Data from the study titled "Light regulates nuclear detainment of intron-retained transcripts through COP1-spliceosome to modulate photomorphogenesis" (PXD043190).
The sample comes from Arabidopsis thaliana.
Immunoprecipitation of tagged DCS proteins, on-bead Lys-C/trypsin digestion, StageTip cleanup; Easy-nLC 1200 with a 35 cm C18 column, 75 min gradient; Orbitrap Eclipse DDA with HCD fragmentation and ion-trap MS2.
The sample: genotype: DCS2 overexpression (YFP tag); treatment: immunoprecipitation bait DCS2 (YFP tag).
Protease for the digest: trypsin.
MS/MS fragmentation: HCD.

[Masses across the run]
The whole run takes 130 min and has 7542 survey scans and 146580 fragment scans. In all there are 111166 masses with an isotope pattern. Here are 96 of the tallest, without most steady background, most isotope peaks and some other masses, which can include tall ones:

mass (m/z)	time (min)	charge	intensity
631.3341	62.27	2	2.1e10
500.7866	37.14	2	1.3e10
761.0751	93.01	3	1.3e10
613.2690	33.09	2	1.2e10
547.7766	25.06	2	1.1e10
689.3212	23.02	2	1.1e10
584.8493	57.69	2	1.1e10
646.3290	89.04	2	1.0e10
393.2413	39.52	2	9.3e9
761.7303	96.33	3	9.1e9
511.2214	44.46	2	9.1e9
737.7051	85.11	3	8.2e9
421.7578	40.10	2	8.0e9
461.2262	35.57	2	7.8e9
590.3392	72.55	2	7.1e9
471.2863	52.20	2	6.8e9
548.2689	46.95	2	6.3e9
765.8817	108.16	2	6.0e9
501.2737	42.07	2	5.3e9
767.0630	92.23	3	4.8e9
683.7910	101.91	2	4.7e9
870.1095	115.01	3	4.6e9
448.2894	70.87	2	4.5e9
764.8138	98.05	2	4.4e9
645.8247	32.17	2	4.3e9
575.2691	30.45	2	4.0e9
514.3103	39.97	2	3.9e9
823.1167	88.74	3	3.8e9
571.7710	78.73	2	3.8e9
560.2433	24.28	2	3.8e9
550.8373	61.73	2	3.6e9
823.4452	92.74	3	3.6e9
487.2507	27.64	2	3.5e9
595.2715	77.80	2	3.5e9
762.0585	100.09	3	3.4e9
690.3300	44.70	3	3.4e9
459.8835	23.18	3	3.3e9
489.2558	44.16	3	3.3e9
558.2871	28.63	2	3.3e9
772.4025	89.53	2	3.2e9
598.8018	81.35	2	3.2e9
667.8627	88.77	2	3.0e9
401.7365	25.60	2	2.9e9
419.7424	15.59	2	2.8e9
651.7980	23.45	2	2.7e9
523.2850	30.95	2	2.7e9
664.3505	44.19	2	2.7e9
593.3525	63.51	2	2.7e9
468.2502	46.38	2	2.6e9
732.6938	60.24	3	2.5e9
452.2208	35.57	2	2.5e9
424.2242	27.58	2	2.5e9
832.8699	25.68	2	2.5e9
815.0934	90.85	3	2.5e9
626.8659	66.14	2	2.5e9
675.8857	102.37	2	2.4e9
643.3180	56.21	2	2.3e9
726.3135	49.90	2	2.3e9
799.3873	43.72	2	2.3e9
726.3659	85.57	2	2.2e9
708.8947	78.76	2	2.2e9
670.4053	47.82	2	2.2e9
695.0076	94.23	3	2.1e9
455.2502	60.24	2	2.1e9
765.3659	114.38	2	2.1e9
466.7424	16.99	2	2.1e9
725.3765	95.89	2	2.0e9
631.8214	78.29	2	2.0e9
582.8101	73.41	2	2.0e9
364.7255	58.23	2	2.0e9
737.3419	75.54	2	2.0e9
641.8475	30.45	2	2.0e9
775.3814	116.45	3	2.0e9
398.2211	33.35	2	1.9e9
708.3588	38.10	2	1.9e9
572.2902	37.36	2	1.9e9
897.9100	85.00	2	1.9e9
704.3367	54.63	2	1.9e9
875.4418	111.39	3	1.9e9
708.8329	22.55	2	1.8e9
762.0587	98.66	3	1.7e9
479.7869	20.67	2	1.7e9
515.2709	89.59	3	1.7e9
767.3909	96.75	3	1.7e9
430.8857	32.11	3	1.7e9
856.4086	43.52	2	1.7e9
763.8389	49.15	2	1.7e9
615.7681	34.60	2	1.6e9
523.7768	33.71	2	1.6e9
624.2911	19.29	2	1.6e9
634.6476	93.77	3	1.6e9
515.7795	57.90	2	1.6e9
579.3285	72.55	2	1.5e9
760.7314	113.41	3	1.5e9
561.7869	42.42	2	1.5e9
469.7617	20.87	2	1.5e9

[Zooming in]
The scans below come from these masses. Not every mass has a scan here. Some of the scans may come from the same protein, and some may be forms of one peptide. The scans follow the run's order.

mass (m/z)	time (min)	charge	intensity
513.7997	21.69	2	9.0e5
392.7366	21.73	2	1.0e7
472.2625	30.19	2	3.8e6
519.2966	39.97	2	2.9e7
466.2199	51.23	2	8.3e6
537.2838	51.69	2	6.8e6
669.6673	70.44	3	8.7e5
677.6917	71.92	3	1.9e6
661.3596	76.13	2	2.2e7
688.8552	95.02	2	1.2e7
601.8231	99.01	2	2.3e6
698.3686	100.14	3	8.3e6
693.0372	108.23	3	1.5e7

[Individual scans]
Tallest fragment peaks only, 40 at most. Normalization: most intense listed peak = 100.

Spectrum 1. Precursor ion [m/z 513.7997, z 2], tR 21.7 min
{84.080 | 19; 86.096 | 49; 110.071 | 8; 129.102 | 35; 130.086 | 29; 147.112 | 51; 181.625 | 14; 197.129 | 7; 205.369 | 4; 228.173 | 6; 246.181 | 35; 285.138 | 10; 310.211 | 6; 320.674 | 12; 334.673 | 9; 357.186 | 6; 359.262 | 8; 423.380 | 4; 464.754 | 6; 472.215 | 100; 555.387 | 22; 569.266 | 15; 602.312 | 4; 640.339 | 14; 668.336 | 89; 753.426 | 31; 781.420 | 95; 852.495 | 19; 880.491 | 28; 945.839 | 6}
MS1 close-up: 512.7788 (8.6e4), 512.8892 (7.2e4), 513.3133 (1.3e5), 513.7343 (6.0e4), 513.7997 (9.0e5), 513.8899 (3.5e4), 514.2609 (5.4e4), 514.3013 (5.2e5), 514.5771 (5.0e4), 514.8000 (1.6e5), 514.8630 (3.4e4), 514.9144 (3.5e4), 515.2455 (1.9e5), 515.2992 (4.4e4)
Matched peaks: {"147.11": "y1 +K", "246.18": "y2 +V", "359.26": "y3 +I", "555.39": "y5 +PV", "357.19": "b3 +ARE", "472.22": "b4 +D", "569.27": "b5 +P", "285.14": "b5(2+)", "668.34": "b6 +V", "334.67": "b6(2+)", "781.42": "b7 +I", "880.49": "b8 +V", "129.10": "y1-H2O", "130.09": "y1-NH3", "228.17": "y2-H2O", "640.34": "a6", "753.43": "a7", "852.50": "a8", "197.13": "int. PV", "310.21": "int. PVI", "84.08": "Imm-K-NH3", "86.10": "Imm-L/I"}
Best match: AREDPVIVK
Certainty: secure
From: AtTam37 zinc finger domain-containing protein (Q9FN40)

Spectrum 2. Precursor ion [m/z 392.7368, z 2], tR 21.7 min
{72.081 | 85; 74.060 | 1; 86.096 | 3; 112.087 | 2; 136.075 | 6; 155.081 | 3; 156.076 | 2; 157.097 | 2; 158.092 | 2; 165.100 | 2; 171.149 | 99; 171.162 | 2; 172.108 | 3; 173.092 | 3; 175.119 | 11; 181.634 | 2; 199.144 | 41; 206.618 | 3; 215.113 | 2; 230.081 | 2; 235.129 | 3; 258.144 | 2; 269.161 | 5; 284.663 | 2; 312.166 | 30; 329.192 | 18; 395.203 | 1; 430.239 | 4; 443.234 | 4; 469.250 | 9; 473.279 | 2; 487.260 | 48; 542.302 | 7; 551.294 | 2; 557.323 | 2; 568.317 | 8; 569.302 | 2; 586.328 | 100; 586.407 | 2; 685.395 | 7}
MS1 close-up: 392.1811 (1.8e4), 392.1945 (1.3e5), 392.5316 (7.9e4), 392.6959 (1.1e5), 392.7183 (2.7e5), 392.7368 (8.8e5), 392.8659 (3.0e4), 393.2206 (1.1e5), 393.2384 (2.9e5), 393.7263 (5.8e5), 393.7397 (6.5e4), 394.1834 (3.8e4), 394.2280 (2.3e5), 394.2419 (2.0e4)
Matched peaks: {"175.12": "y1 +R", "487.26": "y4 +PQS", "586.33": "y5 +V", "685.40": "y6 +V", "199.14": "b2 +VV", "158.09": "y1-NH3", "469.25": "y4-H2O", "235.13": "y4-H2O(2+)", "568.32": "y5-H2O", "569.30": "y5-NH3", "284.66": "y5-H2O(2+)", "171.15": "a2", "72.08": "Imm-V", "112.09": "Imm-R-NH3"}
Best match: VVVPQSR
Certainty: favoured
From: AT4g07440 protein (F28D6.18, Q9S9X1), if the peptide is right

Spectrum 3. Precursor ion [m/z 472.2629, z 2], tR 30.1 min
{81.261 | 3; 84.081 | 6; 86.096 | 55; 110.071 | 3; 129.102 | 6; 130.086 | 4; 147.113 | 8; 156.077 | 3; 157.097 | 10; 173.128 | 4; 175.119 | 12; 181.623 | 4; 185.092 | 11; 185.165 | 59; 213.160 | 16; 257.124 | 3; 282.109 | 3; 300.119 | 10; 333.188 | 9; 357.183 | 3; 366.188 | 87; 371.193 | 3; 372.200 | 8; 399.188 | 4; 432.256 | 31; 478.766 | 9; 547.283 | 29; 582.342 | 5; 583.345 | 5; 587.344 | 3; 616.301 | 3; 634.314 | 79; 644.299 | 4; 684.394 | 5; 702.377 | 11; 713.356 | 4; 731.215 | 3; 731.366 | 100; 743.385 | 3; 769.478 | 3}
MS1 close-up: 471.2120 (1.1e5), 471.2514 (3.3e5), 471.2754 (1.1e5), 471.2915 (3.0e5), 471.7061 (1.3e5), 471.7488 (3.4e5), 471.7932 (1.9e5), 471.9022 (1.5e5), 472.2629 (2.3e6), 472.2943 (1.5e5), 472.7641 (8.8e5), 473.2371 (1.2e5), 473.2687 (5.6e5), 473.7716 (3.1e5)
Matched peaks: {"175.12": "y1 +R", "333.19": "y3 +SA", "432.26": "y4 +V", "547.28": "y5 +D", "634.31": "y6 +S", "731.37": "y7 +P", "366.19": "y7(2+)", "213.16": "b2 +VL", "616.30": "y6-H2O", "713.36": "y7-H2O", "357.18": "y7-H2O(2+)", "185.17": "a2", "157.10": "int. PS-CO", "185.09": "int. PS", "282.11": "int. PSD-H2O", "300.12": "int. PSD", "399.19": "int. PSDV", "86.10": "Imm-L/I"}
Best match: VLPSDVSAR
Certainty: secure
From: Transketolase-1, chloroplastic (TKL-1, Q8RWV0) (or a close relative)

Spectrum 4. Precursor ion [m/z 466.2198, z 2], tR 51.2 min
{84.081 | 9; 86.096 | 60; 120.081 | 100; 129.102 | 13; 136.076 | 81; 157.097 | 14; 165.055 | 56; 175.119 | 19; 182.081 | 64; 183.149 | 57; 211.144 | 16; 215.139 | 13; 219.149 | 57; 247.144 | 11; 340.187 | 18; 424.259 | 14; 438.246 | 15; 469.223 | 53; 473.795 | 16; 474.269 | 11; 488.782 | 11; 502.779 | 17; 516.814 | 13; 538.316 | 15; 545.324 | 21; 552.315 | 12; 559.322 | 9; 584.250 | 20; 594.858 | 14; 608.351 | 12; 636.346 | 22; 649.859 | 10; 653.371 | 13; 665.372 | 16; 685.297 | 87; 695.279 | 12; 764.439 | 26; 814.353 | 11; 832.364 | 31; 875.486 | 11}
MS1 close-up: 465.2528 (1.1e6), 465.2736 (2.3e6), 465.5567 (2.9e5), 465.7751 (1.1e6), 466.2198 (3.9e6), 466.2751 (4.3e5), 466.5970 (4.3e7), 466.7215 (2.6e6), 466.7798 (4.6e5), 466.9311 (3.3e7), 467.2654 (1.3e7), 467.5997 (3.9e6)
Matched peaks: {"175.12": "y1 +R", "469.22": "y3 +YM", "584.25": "y4 +D", "685.30": "y5 +T", "832.36": "y6 +F", "247.14": "b2 +VF", "814.35": "y6-H2O", "219.15": "a2", "120.08": "Imm-F", "136.08": "Imm-Y"}
Best match: VFTDYMR
Certainty: secure
From: Transketolase-1, chloroplastic (TKL-1, Q8RWV0) (or a close relative)

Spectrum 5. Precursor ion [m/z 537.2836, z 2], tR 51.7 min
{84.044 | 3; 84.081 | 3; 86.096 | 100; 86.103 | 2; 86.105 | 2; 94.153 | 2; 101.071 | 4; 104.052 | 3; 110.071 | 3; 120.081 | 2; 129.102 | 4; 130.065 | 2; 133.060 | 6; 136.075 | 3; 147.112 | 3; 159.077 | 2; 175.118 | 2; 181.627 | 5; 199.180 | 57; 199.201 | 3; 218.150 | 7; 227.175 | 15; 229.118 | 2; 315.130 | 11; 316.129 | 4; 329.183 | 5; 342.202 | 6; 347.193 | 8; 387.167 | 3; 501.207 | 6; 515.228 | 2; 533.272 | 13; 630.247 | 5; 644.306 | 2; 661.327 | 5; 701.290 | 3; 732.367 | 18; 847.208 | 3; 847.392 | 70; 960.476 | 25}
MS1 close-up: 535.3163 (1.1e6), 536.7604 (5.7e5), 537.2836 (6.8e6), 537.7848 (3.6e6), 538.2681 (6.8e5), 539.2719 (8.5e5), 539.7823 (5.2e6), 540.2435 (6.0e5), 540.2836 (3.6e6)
Matched peaks: {"147.11": "y1 +K", "218.15": "y2 +A", "347.19": "y3 +E", "533.27": "y4 +W", "661.33": "y5 +Q", "732.37": "y6 +A", "847.39": "y7 +D", "960.48": "y8 +L", "227.18": "b2 +IL", "342.20": "b3 +D", "129.10": "y1-H2O", "329.18": "y3-H2O", "644.31": "y5-NH3", "199.18": "a2", "229.12": "int. LD", "315.13": "int. DAQ", "316.13": "int. WE", "387.17": "int. WEA", "501.21": "int. DAQW", "515.23": "int. AQWE", "84.04": "Imm-E-H2O", "84.08": "Imm-K-NH3", "86.10": "Imm-L/I", "101.07": "Imm-Q"}
Best match: ILDAQWEAK
Certainty: secure
From: AtTam37 zinc finger domain-containing protein (Q9FN40)

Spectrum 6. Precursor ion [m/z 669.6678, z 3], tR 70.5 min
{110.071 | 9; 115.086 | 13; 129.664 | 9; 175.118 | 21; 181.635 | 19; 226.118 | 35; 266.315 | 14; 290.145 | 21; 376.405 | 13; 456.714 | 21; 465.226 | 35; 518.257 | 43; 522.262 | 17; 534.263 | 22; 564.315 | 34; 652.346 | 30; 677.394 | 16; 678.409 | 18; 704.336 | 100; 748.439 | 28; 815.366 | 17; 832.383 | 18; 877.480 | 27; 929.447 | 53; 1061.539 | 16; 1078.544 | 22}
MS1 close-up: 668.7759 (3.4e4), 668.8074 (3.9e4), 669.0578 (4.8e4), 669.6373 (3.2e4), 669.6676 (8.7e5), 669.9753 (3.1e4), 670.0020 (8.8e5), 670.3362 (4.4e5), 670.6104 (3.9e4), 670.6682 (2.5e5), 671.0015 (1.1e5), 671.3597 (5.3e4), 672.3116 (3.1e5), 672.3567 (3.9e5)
Matched peaks: {"175.12": "y1 +R", "290.15": "y2 +D", "518.26": "y4 +VE", "704.34": "y5 +W", "832.38": "y6 +Q", "929.45": "y7 +P", "465.23": "y7(2+)", "564.32": "b5", "677.39": "b6 +L", "748.44": "b7 +A", "877.48": "b8 +E", "1078.54": "b10 +SN", "652.35": "b12(2+) +PQ", "815.37": "y6-NH3", "456.71": "y7-NH3(2+)", "1061.54": "b10-NH3", "226.12": "int. PQ", "110.07": "Imm-H"}
Best match: ILEHALAESNPQWVEDR
Certainty: secure
From: tRNA uridine 5-carboxymethylaminomethyl modification enzyme C-terminal subdomain domain-containing protein (AXX17_At2g08580, A0A178VS88)

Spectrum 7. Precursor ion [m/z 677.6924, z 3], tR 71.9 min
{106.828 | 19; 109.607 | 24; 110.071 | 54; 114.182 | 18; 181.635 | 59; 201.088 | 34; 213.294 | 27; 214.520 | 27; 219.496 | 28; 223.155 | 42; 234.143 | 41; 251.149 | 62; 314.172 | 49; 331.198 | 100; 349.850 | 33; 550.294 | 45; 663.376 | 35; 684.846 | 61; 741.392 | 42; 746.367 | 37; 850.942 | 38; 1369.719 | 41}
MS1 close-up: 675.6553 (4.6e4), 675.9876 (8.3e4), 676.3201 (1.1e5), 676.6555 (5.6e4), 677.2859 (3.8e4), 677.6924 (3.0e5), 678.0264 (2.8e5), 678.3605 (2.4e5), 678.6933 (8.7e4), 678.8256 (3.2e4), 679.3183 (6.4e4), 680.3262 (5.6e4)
Matched peaks: {"234.14": "y2 +SK", "331.20": "y3 +P", "684.85": "y13(2+)", "741.39": "y14(2+) +L", "201.09": "b2 +AE", "314.17": "b3 +L", "550.29": "b5 +VH", "663.38": "b6 +L", "850.94": "b16(2+)", "223.16": "int. HL-CO", "251.15": "int. HL", "110.07": "Imm-H"}
Best match: AELVHLPSSFNHSAPLPSK
Certainty: probable
From: AtTam37 zinc finger domain-containing protein (Q9FN40)

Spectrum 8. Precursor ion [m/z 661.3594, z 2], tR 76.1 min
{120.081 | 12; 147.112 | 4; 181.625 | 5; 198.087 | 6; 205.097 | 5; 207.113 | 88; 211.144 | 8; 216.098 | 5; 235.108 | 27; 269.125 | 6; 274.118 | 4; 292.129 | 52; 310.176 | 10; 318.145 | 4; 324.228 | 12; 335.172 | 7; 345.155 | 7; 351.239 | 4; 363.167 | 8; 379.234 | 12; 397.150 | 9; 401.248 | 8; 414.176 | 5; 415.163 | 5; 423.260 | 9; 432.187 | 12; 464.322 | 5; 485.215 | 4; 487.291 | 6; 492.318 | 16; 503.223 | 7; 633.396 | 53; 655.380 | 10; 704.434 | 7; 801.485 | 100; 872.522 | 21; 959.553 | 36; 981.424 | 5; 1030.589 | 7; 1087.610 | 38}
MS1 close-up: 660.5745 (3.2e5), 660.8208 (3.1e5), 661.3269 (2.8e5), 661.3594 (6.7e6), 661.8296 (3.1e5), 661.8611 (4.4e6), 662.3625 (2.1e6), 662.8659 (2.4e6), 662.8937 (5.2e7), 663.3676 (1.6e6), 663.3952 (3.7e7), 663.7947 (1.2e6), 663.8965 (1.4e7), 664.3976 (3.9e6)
Matched peaks: {"147.11": "y1 +K", "310.18": "y2 +Y", "423.26": "y3 +L", "633.40": "y5 +PL", "704.43": "y6 +A", "801.49": "y7 +P", "401.25": "y7(2+)", "872.52": "y8 +A", "959.55": "y9 +S", "1030.59": "y10 +A", "1087.61": "y11 +G", "235.11": "b2 +SF", "292.13": "b3 +G", "363.17": "b4 +A", "274.12": "b3-H2O", "345.16": "b4-H2O", "432.19": "b5-H2O", "503.22": "b6-H2O", "207.11": "a2", "335.17": "a4", "198.09": "int. GAS-H2O", "205.10": "int. FG", "211.14": "int. PL", "216.10": "int. GAS", "324.23": "int. PLL", "379.23": "int. PAPL", "487.29": "int. PLLY", "492.32": "int. PAPLL", "655.38": "int. PAPLLY", "120.08": "Imm-F"}
Best match: SFGASAPAPLLYK
Certainty: secure
From: Transketolase-1, chloroplastic (TKL-1, Q8RWV0)

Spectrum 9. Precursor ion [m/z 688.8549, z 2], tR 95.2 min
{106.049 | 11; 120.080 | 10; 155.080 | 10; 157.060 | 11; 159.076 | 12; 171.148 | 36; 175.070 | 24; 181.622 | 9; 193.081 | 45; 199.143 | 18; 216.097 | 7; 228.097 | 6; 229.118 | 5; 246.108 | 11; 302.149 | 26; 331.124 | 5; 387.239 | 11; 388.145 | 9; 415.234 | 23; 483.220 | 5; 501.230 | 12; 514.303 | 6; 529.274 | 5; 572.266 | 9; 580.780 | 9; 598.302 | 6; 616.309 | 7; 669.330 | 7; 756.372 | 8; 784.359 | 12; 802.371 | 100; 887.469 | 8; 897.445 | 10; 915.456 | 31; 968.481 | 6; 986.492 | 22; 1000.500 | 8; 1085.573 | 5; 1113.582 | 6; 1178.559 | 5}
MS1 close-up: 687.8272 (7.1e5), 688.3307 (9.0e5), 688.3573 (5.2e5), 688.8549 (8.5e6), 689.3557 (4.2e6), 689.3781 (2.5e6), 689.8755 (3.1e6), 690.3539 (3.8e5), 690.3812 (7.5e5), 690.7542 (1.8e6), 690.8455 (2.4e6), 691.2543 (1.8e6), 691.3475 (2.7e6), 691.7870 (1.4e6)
Matched peaks: {"106.05": "y1 +S", "193.08": "y2 +S", "1178.56": "y13", "199.14": "b2 +VV", "1000.50": "b11", "1113.58": "b12 +L", "175.07": "y2-H2O", "246.11": "y3-H2O", "171.15": "a2", "216.10": "int. GSA", "302.15": "int. PGF", "331.12": "int. GSAD", "415.23": "int. PGFL", "529.27": "int. PGFLGG", "120.08": "Imm-F"}
Best match: VVPGFLGGSADLASS
Certainty: probable
From: Transketolase-1, chloroplastic (TKL-1, Q8RWV0)

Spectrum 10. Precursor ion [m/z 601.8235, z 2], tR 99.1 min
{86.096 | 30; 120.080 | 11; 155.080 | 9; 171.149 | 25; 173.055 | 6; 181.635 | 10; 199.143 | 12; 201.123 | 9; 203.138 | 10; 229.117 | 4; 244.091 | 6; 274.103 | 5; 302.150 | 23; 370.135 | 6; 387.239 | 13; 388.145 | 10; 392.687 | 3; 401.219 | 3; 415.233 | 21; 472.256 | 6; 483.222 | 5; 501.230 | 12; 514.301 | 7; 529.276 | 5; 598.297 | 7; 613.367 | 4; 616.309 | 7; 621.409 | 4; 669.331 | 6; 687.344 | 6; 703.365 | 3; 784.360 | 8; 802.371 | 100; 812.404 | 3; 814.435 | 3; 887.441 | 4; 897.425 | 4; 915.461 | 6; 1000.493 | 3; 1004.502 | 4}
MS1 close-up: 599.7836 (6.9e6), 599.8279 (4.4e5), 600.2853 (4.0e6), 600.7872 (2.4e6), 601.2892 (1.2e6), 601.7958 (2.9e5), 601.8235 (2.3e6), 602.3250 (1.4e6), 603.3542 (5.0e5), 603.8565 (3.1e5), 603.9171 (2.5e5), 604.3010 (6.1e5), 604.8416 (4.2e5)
Compared with scan 9, this peptide measures about 174.06 Da lighter. Recurring here: scan 9's b2 and b11. Moved by the same mass: that scan's y13 to 1004.50 (y11 here).
Matched peaks: {"203.14": "y2 +LA", "703.37": "y8", "1004.50": "y11 +PGF", "199.14": "b2 +VV", "613.37": "b6", "814.44": "b9 +GGS", "1000.49": "b11 +AD", "171.15": "a2", "274.10": "int. SAD", "302.15": "int. PGF", "401.22": "int. VPGF", "415.23": "int. PGFL", "472.26": "int. PGFLG", "529.28": "int. PGFLGG", "86.10": "Imm-L/I", "120.08": "Imm-F"}
Best match: VVPGFLGGSADLA
Certainty: favoured
From: Transketolase-1, chloroplastic (TKL-1, Q8RWV0), if the peptide is right

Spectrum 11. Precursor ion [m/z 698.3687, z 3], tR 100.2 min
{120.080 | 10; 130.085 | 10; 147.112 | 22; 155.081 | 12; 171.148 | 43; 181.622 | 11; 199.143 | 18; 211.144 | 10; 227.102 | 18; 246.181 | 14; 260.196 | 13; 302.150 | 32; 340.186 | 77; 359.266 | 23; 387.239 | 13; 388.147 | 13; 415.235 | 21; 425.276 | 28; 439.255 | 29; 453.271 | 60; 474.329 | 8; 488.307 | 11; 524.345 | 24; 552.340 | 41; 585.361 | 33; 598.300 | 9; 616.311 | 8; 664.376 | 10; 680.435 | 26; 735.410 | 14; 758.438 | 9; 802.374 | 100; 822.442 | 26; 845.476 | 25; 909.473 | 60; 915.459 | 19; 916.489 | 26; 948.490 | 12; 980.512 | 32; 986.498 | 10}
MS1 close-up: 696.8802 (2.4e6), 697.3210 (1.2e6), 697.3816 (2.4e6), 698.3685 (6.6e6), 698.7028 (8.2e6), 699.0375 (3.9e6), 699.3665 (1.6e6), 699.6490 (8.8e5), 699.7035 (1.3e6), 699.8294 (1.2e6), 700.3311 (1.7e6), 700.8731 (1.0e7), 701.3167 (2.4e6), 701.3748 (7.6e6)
Relative to scan 9, this peptide measures about 716.39 Da heavier. Recurring here: scan 9's b2. Shifted by that mass: scan 9's y1 to 822.44 (y7 here), y2 to 909.47 (y8 here).
Matched peaks: {"147.11": "y1 +K", "260.20": "y2 +L", "474.33": "y4 +TL", "735.41": "y6 +NM(ox)", "822.44": "y7 +S", "909.47": "y8 +S", "980.51": "y9 +A", "199.14": "b2 +VV", "130.09": "y1-NH3", "758.44": "y7-CH4SO", "845.48": "y8-CH4SO", "171.15": "a2", "302.15": "int. PGF", "415.24": "int. PGFL", "120.08": "Imm-F"}
Best match: VVPGFLGGSADLASSNM(ox)TLLK
Certainty: probable
From: Transketolase-1, chloroplastic (TKL-1, Q8RWV0)

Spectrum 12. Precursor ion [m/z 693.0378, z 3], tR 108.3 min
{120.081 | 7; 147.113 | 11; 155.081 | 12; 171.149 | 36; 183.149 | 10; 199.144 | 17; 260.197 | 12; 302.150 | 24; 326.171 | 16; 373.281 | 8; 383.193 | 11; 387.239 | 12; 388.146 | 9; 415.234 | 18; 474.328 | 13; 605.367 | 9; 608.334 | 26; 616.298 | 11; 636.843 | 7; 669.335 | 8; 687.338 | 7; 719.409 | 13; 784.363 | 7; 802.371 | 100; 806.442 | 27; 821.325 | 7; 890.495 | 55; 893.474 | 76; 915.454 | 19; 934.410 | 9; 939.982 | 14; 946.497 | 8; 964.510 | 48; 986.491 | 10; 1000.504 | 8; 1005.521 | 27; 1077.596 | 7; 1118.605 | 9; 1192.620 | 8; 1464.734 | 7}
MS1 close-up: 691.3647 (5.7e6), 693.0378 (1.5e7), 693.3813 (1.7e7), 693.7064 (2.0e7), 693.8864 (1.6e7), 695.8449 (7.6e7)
Compared with scan 11, the neutral mass is about 15.99 Da lighter. The peaks in common include that scan's b2, y1, y2 and y4. Shifted by that mass: that scan's y6 to 719.41, y7 to 806.44, y8 to 893.47, y9 to 964.51.
Matched peaks: {"147.11": "y1 +K", "260.20": "y2 +L", "373.28": "y3 +L", "474.33": "y4 +T", "605.37": "y5 +M", "719.41": "y6 +N", "806.44": "y7 +S", "893.47": "y8 +S", "964.51": "y9 +A", "1077.60": "y10 +L", "1192.62": "y11 +D", "1464.73": "y15", "939.98": "y19(2+)", "199.14": "b2 +VV", "1000.50": "b11", "946.50": "y9-H2O", "171.15": "a2", "155.08": "int. PG", "302.15": "int. PGF", "415.23": "int. PGFL", "120.08": "Imm-F"}
Best match: VVPGFLGGSADLASSNMTLLK
Certainty: secure
From: Transketolase-1, chloroplastic (TKL-1, Q8RWV0)

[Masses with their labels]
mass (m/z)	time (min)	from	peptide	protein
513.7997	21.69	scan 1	AREDPVIVK	AtTam37 zinc finger domain-containing protein (Q9FN40)
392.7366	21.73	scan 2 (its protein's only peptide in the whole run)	VVVPQSR (uncertain)	F28D6.18, if the peptide is right (rests on one peptide)
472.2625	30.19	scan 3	VLPSDVSAR	TKL-1 (or a close relative)
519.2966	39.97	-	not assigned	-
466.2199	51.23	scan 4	VFTDYMR	TKL-1 (or a close relative)
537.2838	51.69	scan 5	ILDAQWEAK	AtTam37 zinc finger domain-containing protein (Q9FN40)
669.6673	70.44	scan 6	ILEHALAESNPQWVEDR	tRNA uridine 5-carboxymethylaminomethyl modification enzyme C-terminal subdomain domain-containing protein (A0A178VS88)
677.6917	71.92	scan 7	AELVHLPSSFNHSAPLPSK	AtTam37 zinc finger domain-containing protein (Q9FN40)
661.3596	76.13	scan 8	SFGASAPAPLLYK	TKL-1
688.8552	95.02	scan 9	VVPGFLGGSADLASS	TKL-1
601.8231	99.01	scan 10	VVPGFLGGSADLA (uncertain)	TKL-1, if the peptide is right
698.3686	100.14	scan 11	VVPGFLGGSADLASSNM(ox)TLLK	TKL-1
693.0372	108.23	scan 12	VVPGFLGGSADLASSNMTLLK	TKL-1

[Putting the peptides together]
- Scans 1, 5 and 7: 3 peptides of AtTam37 zinc finger domain-containing protein (Q9FN40). These scans cover residues 148-166, 327-335 and 402-410 of its 475 residues.
- Scans 3, 4, 8, 9, 11 and 12: 5 peptides of Transketolase-1, chloroplastic (TKL-1, Q8RWV0). These scans cover residues 447-467, 514-520, 678-686 and 712-724 of its 741 residues. 2 of the peptides could also come from a close relative. Scan 10 may belong here too.